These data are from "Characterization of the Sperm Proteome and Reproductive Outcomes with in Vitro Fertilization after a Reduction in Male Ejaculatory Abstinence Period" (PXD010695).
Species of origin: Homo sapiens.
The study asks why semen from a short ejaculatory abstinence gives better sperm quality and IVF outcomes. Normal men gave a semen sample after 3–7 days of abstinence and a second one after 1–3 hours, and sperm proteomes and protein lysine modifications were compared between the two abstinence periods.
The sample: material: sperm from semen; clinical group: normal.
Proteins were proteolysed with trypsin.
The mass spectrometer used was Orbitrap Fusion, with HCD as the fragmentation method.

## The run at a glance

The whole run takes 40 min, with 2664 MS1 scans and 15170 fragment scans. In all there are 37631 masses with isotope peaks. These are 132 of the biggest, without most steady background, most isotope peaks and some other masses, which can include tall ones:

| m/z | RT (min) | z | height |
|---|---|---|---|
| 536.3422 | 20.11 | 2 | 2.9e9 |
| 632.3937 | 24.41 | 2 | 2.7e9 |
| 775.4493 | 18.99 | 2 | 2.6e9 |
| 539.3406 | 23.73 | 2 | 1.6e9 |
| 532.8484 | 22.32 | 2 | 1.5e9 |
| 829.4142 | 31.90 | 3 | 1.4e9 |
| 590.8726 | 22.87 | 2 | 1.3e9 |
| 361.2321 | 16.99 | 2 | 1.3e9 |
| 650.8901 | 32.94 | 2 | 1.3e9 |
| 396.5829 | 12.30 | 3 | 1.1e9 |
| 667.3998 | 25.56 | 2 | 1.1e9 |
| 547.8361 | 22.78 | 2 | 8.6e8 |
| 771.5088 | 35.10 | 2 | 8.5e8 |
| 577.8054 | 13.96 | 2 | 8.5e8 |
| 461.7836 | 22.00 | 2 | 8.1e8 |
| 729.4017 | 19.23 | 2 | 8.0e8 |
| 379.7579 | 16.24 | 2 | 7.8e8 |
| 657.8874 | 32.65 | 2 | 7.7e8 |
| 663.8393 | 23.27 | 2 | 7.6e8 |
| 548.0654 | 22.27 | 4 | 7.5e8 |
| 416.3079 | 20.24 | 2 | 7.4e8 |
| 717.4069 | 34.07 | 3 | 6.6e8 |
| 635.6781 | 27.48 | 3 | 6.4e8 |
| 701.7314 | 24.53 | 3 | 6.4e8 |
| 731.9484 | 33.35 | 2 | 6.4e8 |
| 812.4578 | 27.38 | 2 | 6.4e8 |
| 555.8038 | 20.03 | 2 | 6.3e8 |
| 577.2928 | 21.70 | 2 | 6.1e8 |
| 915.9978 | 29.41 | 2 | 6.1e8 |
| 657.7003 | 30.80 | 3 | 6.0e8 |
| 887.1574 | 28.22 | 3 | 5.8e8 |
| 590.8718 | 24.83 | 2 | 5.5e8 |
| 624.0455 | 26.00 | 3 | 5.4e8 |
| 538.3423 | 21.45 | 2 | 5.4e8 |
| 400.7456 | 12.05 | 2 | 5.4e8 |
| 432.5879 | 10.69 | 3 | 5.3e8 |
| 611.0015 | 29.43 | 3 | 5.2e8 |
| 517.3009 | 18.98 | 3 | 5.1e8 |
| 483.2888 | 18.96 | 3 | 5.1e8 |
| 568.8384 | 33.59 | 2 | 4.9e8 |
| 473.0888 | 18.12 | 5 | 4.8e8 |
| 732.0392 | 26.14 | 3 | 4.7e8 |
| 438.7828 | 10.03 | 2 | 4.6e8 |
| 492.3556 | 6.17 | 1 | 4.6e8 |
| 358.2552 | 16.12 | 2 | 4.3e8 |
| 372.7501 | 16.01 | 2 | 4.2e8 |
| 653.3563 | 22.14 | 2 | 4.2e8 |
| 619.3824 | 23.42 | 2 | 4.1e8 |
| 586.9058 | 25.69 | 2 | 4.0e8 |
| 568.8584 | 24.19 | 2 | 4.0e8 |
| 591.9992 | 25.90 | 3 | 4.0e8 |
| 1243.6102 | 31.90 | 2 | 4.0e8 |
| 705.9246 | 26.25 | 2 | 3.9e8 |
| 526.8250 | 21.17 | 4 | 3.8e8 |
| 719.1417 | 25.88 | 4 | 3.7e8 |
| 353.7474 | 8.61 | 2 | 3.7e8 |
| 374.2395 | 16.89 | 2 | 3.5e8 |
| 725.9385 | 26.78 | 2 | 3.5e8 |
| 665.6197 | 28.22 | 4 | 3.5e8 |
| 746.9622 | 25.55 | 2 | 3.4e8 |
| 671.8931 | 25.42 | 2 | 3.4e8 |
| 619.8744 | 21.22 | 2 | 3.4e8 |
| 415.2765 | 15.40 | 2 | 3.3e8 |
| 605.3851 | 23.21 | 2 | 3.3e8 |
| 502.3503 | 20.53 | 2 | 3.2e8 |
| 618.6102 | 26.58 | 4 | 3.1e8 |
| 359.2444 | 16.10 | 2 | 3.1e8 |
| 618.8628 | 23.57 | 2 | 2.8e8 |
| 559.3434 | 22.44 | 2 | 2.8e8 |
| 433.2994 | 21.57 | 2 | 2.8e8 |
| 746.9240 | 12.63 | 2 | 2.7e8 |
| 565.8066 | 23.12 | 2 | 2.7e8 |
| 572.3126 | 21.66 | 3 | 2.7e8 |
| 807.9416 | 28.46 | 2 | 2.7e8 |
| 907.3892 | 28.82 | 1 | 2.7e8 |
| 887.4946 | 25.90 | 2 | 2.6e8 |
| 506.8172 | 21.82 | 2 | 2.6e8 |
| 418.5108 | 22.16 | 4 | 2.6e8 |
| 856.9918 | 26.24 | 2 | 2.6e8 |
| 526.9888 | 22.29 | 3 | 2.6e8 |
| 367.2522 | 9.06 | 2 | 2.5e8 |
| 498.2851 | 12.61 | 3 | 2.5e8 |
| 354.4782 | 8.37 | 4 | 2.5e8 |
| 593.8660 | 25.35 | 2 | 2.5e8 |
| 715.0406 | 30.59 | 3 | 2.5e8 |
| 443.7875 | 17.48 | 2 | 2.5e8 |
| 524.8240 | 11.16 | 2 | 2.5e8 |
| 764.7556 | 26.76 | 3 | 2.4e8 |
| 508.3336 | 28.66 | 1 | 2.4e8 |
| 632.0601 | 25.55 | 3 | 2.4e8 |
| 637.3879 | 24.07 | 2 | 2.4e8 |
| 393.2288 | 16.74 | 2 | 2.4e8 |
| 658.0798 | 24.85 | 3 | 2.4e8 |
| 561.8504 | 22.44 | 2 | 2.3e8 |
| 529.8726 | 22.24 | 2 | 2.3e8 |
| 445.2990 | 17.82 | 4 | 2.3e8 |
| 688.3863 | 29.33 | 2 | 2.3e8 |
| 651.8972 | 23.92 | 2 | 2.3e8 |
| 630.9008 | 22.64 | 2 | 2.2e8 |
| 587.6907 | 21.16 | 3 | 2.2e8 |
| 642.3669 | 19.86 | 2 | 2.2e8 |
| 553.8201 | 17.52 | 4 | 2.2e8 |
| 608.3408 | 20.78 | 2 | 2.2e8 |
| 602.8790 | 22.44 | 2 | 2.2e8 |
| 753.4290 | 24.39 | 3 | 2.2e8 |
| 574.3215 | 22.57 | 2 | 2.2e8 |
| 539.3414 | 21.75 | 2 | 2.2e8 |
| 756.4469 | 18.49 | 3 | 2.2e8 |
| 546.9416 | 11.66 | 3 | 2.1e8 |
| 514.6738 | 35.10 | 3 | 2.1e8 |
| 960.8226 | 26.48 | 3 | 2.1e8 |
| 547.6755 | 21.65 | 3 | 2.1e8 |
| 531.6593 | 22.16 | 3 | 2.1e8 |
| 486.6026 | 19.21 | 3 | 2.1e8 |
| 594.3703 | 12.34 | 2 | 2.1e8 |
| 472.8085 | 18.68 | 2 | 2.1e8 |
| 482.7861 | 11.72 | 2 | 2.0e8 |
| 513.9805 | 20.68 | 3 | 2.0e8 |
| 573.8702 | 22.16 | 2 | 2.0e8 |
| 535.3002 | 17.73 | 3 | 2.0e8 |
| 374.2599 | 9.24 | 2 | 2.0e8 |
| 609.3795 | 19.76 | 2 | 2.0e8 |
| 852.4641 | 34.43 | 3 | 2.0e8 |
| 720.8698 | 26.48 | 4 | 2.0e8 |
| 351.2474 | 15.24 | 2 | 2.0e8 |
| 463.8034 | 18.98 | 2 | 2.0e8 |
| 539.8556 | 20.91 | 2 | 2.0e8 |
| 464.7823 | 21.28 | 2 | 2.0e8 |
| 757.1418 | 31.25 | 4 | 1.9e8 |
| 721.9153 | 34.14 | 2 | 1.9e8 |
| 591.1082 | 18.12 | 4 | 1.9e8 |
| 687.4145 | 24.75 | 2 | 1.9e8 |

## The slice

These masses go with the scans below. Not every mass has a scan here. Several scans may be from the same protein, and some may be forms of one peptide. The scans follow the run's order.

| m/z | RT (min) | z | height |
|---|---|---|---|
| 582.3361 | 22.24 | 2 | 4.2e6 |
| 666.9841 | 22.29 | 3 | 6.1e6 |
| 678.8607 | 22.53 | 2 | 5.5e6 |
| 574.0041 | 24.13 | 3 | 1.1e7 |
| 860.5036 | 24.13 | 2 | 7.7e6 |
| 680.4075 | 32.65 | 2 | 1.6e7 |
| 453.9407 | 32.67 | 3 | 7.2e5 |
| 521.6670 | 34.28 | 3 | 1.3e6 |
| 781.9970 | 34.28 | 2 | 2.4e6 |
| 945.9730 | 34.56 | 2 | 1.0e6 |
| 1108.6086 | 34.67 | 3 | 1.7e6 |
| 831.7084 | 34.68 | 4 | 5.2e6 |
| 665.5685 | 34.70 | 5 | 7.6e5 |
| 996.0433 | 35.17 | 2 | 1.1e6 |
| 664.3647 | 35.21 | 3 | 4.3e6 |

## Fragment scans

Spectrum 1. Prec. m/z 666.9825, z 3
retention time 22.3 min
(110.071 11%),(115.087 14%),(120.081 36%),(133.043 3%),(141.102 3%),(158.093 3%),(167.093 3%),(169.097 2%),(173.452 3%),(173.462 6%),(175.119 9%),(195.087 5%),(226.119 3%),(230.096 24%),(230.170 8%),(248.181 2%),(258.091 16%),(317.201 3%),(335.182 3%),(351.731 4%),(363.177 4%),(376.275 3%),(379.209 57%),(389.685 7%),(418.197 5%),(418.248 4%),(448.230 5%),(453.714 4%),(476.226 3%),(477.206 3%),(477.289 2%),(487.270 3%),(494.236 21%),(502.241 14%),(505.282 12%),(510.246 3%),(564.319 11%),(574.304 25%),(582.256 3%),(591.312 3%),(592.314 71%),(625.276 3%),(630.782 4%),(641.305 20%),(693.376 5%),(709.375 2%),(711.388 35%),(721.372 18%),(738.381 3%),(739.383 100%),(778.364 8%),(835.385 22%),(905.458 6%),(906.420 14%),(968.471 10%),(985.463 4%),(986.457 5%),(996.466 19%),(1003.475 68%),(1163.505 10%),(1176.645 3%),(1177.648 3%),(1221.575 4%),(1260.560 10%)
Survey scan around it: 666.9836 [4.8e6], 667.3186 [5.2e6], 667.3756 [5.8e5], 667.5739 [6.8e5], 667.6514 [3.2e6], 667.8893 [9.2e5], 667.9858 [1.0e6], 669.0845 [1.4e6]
Suggested sequence: (tmt)-STSSFPC(cam)PAGHFN(deam)GFR 99%
Annotation:
110.071,imm H
120.081,imm F
133.043,imm C(cam)
141.102,int PA-CO
158.093,y1-NH3
167.093,int GH-CO
169.097,int PA
175.119,y1
195.087,int GH
226.119,int PAG
230.096,int PC(cam)-CO
230.170,intact tag
258.091,int PC(cam)
317.201,b1
363.177,int PAGH
379.209,y3
389.685,y6^2
418.197,y7^2
418.248,b2
453.714,y8^2
476.226,y4-H2O
477.206,y4-NH3
477.289,a3
487.270,b3-H2O
494.236,y4
502.241,y9^2
505.282,b3
510.246,int PAGHF
564.319,a4
574.304,b4-H2O
582.256,y10^2
592.314,b4
625.276,int PAGHFN(deam)
630.782,y11^2
641.305,y5
711.388,a5
721.372,b5-H2O
739.383,b5
778.364,y6
835.385,y7
906.420,y8
968.471,a7
986.457,y9-NH3
996.466,b7
1003.475,y9
1163.505,y10
1221.575,b10
1260.560,y11

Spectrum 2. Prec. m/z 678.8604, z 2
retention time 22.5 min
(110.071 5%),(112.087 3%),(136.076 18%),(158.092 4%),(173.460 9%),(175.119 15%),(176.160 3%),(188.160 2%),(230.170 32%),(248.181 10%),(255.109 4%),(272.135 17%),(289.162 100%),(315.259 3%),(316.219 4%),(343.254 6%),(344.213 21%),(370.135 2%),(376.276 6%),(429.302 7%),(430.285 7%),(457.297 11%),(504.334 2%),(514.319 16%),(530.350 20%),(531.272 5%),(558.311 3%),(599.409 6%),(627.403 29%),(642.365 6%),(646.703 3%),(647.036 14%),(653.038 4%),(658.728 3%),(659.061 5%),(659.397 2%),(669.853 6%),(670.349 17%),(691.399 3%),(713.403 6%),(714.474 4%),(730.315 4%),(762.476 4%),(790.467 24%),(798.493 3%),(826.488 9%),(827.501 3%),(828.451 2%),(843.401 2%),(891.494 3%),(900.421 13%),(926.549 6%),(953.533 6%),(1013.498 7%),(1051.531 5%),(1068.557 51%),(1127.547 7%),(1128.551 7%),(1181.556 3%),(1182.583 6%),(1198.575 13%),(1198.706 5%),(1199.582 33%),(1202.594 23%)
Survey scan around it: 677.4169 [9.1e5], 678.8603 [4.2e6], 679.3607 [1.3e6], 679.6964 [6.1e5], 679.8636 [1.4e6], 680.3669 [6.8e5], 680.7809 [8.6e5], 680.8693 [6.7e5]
Suggested sequence: (tmt)-NLGLYYDNR 99%
Annotation:
112.087,imm R-NH3
136.076,imm Y
158.092,y1-NH3
175.119,y1
230.170,intact tag
272.135,y2-NH3
289.162,y2
316.219,a1
344.213,b1
429.302,a2
457.297,b2
514.319,b3
599.409,a4
627.403,b4
669.853,precursor-H2O^2
670.349,precursor-NH3^2
730.315,y5
762.476,a5
790.467,b5
843.401,y6
900.421,y7
953.533,b6
1013.498,y8
1051.531,b7-NH3
1068.557,b7
Probable co-eluting peptide: (tmt)-LSPDAIPGK(tmt) (2+), giving y1 376.276, b2 430.285, y3 530.350, b4 642.365, b5 713.403, y5 714.474, b6 826.488, y7 926.549

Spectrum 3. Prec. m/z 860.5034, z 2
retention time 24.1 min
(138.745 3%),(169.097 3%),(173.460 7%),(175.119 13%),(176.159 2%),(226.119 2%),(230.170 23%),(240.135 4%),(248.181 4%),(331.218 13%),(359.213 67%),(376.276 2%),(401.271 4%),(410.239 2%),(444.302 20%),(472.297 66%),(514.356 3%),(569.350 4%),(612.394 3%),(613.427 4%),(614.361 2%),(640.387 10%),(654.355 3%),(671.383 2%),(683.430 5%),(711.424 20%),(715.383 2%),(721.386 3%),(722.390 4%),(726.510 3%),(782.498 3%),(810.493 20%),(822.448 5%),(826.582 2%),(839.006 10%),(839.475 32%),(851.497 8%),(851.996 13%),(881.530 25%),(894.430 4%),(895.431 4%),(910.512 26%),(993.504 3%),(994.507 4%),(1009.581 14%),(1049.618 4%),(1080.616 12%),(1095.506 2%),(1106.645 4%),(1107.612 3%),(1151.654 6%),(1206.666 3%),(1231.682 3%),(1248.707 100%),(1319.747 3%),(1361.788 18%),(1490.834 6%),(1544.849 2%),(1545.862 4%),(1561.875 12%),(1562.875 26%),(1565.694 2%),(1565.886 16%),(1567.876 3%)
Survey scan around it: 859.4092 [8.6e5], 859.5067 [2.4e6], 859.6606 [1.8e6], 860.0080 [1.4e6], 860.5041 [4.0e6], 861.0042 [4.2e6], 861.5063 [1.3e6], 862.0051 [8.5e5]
Suggested sequence: (tmt)-ELPAAVAPAGPASLAR 99%
Annotation:
169.097,int PA
175.119,y1
226.119,int PAG
230.170,intact tag
240.135,int PAA
331.218,a1
359.213,b1
410.239,int PAAVA
444.302,a2
472.297,b2
569.350,b3
612.394,a4
614.361,y6
640.387,b4
654.355,y7-NH3
671.383,y7
683.430,a5
711.424,b5
782.498,a6
810.493,b6
822.448,y9-NH3
839.475,y9
851.497,precursor-H2O^2
851.996,precursor-NH3^2
881.530,b7
910.512,y10
1009.581,y11
1049.618,b9
1080.616,y12
1106.645,b10
1151.654,y13
1231.682,y14-NH3
1248.707,y14

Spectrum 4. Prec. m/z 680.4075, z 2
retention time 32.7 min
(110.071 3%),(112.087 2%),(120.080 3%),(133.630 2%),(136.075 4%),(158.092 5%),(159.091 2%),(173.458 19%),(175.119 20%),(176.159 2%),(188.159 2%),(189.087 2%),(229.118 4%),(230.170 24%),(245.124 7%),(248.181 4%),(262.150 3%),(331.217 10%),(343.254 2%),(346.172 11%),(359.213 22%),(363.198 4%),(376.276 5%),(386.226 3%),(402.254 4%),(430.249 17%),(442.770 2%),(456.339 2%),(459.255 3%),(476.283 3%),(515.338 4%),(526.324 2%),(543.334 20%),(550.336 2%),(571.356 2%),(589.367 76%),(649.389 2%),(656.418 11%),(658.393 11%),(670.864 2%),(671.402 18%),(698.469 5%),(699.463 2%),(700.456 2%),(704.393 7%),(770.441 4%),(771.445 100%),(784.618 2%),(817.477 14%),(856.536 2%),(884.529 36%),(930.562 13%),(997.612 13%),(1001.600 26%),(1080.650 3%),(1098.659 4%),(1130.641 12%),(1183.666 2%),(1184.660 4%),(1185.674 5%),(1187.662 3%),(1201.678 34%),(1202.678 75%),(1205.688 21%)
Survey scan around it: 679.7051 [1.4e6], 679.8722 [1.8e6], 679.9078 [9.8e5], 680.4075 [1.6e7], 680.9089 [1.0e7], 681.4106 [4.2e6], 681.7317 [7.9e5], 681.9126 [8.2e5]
Suggested sequence: (tmt)-EAILDIITSR 99%
Annotation:
112.087,imm R-NH3
158.092,y1-NH3
175.119,y1
189.087,int TS
229.118,int LD
230.170,intact tag
245.124,y2-NH3
262.150,y2
331.217,a1
346.172,y3-NH3
359.213,b1
363.198,y3
402.254,a2
430.249,b2
459.255,y4-NH3
476.283,y4
515.338,a3
543.334,b3
571.356,y5-H2O
589.367,y5
656.418,b4
671.402,precursor-H2O^2
704.393,y6
771.445,b5
817.477,y7
856.536,a6
884.529,b6
930.562,y8
997.612,b7
1001.600,y9
1080.650,b8-H2O
1098.659,b8

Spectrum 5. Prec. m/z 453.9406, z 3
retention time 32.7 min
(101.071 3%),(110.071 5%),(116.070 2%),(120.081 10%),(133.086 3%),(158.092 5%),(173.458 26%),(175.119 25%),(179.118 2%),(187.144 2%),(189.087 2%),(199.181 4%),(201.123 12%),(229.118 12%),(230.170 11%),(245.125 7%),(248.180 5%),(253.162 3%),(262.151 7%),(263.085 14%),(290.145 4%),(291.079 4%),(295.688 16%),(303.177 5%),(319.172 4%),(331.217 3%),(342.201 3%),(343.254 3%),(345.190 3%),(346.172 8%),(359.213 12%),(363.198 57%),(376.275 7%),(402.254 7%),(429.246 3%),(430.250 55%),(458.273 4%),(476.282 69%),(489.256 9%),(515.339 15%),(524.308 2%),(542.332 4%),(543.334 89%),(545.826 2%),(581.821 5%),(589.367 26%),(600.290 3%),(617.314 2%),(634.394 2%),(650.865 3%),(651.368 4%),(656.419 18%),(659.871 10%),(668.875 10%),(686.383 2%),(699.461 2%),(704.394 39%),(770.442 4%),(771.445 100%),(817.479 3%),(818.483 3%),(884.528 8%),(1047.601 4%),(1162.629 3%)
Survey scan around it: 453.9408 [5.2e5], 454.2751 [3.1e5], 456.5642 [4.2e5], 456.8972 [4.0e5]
The same neutral mass as scan 4, in a different charge state and at about the same time. The peaks in common include scan 4's b6, y1, y2, y3, y4, y5, y6 and y7.
Suggested sequence: (tmt)-EAILDIITSR 99%
Annotation:
158.092,y1-NH3
175.119,y1
189.087,int TS
201.123,int LD-CO
229.118,int LD
230.170,intact tag
245.125,y2-NH3
262.151,y2
331.217,a1
342.201,int ILD
345.190,y3-H2O
346.172,y3-NH3
359.213,b1
363.198,y3
402.254,a2
430.250,b2
458.273,y4-H2O
476.282,y4
515.339,a3
543.334,b3
589.367,y5
656.419,b4
686.383,y6-H2O
704.394,y6
771.445,b5
817.479,y7
884.528,b6

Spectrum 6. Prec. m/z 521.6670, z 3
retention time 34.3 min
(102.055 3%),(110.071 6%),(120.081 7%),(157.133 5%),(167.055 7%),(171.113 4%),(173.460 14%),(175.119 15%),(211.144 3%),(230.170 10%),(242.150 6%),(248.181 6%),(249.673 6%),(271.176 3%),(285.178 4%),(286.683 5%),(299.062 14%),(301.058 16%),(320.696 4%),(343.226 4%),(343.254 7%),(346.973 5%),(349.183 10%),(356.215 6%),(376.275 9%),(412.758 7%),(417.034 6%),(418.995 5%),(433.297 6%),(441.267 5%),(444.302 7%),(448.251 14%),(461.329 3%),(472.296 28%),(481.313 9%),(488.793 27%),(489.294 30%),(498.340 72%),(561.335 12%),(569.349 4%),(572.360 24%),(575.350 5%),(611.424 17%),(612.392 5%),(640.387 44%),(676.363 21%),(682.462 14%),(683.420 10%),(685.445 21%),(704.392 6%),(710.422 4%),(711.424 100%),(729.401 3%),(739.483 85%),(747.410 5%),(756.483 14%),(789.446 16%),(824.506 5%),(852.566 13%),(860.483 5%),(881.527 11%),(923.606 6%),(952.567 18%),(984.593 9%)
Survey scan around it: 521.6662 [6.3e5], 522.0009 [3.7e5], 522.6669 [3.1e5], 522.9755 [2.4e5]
Suggested sequence: (tmt)-LEPAALGALPLLR 99%
Annotation:
102.055,imm E
171.113,int LG
175.119,y1
211.144,int LP
230.170,intact tag
242.150,int ALG
249.673,y4^2
271.176,y2-NH3
343.254,b1
444.302,a2
472.296,b2
481.313,y4-NH3
498.340,y4
569.349,b3
611.424,y5
612.392,a4
640.387,b4
682.462,y6
711.424,b5
739.483,y7
824.506,b6
852.566,y8
881.527,b7
923.606,y9
952.567,b8

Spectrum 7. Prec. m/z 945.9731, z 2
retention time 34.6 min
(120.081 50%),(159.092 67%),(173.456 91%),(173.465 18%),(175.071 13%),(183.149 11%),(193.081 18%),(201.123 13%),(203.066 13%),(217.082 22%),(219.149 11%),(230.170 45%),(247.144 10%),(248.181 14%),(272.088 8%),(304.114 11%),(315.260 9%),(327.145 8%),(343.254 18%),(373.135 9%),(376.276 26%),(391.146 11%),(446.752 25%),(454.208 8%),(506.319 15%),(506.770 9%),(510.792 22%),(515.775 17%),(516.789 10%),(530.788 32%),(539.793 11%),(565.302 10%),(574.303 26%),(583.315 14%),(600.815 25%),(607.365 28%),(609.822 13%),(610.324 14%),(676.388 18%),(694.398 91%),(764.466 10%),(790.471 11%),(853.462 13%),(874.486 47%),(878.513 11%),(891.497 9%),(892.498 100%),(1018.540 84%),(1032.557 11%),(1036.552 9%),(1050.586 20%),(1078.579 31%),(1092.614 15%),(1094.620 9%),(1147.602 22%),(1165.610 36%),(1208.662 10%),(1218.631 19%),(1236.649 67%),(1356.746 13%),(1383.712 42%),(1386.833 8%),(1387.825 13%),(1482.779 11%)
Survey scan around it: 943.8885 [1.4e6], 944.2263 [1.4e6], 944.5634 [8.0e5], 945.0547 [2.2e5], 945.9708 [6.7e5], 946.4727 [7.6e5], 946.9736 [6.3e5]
Suggested sequence: (tmt)-IYTSPTWSAFVTDSS 99%
Annotation:
120.081,imm F
159.092,imm W
175.071,y2-H2O
193.081,y2
201.123,int VT
203.066,int DS
217.082,int TD
219.149,int FV-CO
230.170,intact tag
247.144,int FV
304.114,int TDS
315.260,a1
343.254,b1
391.146,y4-H2O
506.319,b2
607.365,b3
676.388,b4-H2O
694.398,b4
874.486,b6-H2O
892.498,b6
1050.586,a7
1078.579,b7
1147.602,b8-H2O
1165.610,b8
1218.631,b9-H2O
1236.649,b9
1383.712,b10
1482.779,b11

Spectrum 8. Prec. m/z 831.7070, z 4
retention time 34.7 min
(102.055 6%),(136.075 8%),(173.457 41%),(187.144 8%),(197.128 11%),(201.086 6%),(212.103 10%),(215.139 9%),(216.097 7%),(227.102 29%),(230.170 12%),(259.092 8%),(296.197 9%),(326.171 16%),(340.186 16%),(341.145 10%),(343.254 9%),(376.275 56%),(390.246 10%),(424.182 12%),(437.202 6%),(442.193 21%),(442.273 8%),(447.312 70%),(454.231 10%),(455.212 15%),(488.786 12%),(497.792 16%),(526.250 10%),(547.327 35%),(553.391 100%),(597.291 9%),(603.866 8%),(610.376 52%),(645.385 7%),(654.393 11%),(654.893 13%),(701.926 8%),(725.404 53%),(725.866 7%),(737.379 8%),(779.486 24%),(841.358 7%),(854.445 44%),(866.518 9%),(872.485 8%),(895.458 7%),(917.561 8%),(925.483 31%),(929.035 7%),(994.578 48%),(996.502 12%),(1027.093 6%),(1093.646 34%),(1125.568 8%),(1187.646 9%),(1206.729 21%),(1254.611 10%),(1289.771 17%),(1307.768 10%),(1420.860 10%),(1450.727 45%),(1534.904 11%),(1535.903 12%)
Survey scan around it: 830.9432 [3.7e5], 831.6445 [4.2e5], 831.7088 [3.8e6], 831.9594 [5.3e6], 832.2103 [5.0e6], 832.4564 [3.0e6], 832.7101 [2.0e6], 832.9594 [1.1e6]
Suggested sequence: (tmt)-LPIPESQVITINPELPVEEAAEDYAK(tmt) 99%
Annotation:
102.055,imm E
136.075,imm Y
187.144,int IT-CO
197.128,int PV
201.086,int EA
212.103,int NP
215.139,int IT
216.097,int SQ
227.102,int PE
230.170,intact tag
259.092,int EE
326.171,int PVE
340.186,int IPE
341.145,int NPE
343.254,b1
376.275,y1
442.193,int PESQ
447.312,y2
454.231,int INPE
455.212,int PVEE
526.250,int PVEEA
553.391,b3
597.291,int PVEEAA
610.376,y3
725.404,y4
725.866,y11^2
779.486,b5
854.445,y5
866.518,b6
895.458,y14^2
925.483,y6
994.578,b7
1093.646,b8
1125.568,y8
1206.729,b9
1254.611,y9
1289.771,b10-H2O
1307.768,b10
1420.860,b11
1450.727,y11
1534.904,b12
1535.903,b12 isotope

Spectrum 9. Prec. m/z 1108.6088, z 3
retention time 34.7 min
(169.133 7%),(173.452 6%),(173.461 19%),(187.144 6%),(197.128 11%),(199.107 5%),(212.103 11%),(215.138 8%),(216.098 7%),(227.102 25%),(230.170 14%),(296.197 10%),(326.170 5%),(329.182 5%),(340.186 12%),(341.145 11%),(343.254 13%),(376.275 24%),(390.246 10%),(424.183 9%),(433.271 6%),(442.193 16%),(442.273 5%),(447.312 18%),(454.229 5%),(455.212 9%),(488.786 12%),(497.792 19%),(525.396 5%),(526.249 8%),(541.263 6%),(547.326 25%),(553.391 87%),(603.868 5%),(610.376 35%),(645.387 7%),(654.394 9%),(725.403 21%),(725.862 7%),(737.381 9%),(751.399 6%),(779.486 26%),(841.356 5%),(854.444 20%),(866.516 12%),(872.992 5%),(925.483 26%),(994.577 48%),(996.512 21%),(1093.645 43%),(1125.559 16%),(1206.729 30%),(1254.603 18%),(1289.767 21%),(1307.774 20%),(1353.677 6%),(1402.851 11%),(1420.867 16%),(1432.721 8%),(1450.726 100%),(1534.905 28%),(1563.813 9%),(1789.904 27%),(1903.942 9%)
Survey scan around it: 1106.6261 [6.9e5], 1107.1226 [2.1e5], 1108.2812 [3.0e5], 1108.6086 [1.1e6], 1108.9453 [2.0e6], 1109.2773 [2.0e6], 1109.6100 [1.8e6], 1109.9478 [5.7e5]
The same neutral mass as scan 8, in a different charge state and at about the same time. The peaks in common include scan 8's y3, y4, y5, y6, y8, y9, y11 and y11^2.
Suggested sequence: (tmt)-LPIPESQVITINPELPVEEAAEDYAK(tmt) 99%
Annotation:
169.133,int PV-CO
187.144,int IT-CO
197.128,int PV
199.107,int PE-CO
212.103,int NP
215.138,int IT
216.098,int SQ
227.102,int PE
230.170,intact tag
326.170,int PVE
329.182,int TIN
340.186,int IPE
341.145,int NPE
343.254,b1
376.275,y1
442.193,int PESQ
447.312,y2
454.229,int INPE
455.212,int PVEE
525.396,a3
526.249,int PVEEA
541.263,int PESQV
553.391,b3
610.376,y3
725.403,y4
725.862,y11^2
779.486,b5
854.444,y5
866.516,b6
925.483,y6
994.577,b7
996.512,y7
1093.645,b8
1125.559,y8
1206.729,b9
1254.603,y9
1289.767,b10-H2O
1307.774,b10
1353.677,y10
1402.851,b11-H2O
1420.867,b11
1432.721,y11-H2O
1450.726,y11
1534.905,b12
1563.813,y12
1789.904,y14
1903.942,y15

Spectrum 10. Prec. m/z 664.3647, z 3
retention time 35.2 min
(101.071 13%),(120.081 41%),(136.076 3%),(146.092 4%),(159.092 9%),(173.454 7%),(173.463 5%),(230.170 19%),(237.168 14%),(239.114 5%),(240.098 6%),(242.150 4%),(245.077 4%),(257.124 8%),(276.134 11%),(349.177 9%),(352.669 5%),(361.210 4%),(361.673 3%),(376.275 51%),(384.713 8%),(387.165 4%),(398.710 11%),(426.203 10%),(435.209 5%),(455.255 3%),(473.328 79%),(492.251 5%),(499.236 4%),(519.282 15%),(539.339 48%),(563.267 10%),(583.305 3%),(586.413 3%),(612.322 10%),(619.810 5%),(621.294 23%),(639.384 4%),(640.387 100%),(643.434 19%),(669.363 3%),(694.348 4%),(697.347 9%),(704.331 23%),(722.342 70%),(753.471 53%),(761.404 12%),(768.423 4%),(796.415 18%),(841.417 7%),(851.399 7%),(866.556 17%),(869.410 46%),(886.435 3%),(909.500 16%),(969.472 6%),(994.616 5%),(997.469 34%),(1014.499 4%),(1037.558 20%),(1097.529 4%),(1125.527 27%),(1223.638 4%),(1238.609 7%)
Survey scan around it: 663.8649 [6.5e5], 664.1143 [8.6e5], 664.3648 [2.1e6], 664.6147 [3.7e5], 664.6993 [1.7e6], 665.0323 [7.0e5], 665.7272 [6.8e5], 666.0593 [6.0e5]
Suggested sequence: (tmt)-MMETFQQLITYK(tmt) 99%
Annotation:
101.071,imm Q
120.081,imm F
136.076,imm Y
230.170,intact tag
242.150,int QL
257.124,int QQ
276.134,int FQ
361.210,b1
376.275,y1
492.251,b2
539.339,y2
621.294,b3
640.387,y3
694.348,a4
704.331,b4-H2O
722.342,b4
753.471,y4
841.417,a5
851.399,b5-H2O
866.556,y5
869.410,b5
969.472,a6
994.616,y6
997.469,b6
1097.529,a7
1125.527,b7
1238.609,b8
Probable co-eluting peptide: (tmt)-HTDNVIQWLNAMDEIGLPK(tmt) (4+), giving y2 473.328, b3 583.305, y3 586.413, y4 643.434, b4 697.347, b5 796.415, b6 909.500, b7 1037.558, b8 1223.638

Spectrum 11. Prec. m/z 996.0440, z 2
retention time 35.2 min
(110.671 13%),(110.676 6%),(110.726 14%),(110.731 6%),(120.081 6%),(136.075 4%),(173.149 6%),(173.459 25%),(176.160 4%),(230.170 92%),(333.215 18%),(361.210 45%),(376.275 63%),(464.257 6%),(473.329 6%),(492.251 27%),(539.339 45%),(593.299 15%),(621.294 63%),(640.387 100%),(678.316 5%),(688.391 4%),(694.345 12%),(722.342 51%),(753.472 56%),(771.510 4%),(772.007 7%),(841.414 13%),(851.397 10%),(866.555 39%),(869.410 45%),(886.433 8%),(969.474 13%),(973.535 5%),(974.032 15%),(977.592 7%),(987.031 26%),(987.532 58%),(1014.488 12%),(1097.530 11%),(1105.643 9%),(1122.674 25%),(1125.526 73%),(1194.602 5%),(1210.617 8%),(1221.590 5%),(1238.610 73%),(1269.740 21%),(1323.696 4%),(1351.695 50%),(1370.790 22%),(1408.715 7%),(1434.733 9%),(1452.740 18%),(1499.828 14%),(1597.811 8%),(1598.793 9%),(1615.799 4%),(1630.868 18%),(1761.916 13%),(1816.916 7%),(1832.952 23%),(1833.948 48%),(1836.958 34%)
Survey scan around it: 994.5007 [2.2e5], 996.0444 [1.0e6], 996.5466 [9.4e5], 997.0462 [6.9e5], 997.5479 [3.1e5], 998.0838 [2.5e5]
The same neutral mass as scan 10, in a different charge state and at about the same time. Shared peaks include that scan's b5, b7, b8, y1, y2, y3, y4 and y5.
Suggested sequence: (tmt)-MMETFQQLITYK(tmt) 99%
Annotation:
120.081,imm F
136.075,imm Y
230.170,intact tag
333.215,a1
361.210,b1
376.275,y1
464.257,a2
492.251,b2
539.339,y2
593.299,a3
621.294,b3
640.387,y3
694.345,a4
722.342,b4
753.472,y4
841.414,a5
851.397,b5-H2O
866.555,y5
869.410,b5
977.592,y6-NH3
987.031,precursor-H2O^2
987.532,precursor-NH3^2
1097.530,a7
1105.643,y7-NH3
1122.674,y7
1125.526,b7
1210.617,a8
1221.590,b8-NH3
1238.610,b8
1269.740,y8
1323.696,a9
1351.695,b9
1370.790,y9
1434.733,b10-H2O
1452.740,b10
1499.828,y10
1598.793,b11-NH3
1615.799,b11
1630.868,y11

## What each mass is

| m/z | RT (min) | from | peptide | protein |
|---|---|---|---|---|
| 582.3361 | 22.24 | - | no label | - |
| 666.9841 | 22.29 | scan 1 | (tmt)-STSSFPC(cam)PAGHFN(deam)GFR | LGALS3BP |
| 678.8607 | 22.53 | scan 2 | (tmt)-NLGLYYDNR | UBE3A |
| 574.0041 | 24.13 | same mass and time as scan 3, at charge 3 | (tmt)-ELPAAVAPAGPASLAR | PGLS |
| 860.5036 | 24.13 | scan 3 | (tmt)-ELPAAVAPAGPASLAR | PGLS |
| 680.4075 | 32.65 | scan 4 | (tmt)-EAILDIITSR | ANXA6 |
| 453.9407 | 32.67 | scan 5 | (tmt)-EAILDIITSR | ANXA6 |
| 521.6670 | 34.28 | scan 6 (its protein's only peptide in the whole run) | (tmt)-LEPAALGALPLLR | LRRC26 (rests on one peptide) |
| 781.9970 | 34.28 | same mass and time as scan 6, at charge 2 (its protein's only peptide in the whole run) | (tmt)-LEPAALGALPLLR | LRRC26 (rests on one peptide) |
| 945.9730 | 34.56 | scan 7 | (tmt)-IYTSPTWSAFVTDSS | LGALS3BP |
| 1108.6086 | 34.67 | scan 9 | (tmt)-LPIPESQVITINPELPVEEAAEDYAK(tmt) | PGLS |
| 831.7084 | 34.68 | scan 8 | (tmt)-LPIPESQVITINPELPVEEAAEDYAK(tmt) | PGLS |
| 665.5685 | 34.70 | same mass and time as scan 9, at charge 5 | (tmt)-LPIPESQVITINPELPVEEAAEDYAK(tmt) | PGLS |
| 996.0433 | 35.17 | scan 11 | (tmt)-MMETFQQLITYK(tmt) | UBE3A |
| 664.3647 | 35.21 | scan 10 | (tmt)-MMETFQQLITYK(tmt) | UBE3A |

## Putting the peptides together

- Scans 1 and 7: 2 peptides of Galectin-3-binding protein (LGALS3BP, Q08380). These scans cover residues 408-422 and 555-570 of its 585 residues.
- Scans 2, 10 and 11: 2 peptides of Ubiquitin-protein ligase E3A (UBE3A, Q05086). These scans cover residues 339-350 and 490-498 of its 875 residues.
- Scans 3, 8 and 9: 2 peptides of 6-phosphogluconolactonase (PGLS, O95336). These scans cover residues 57-72 and 103-128 of its 258 residues.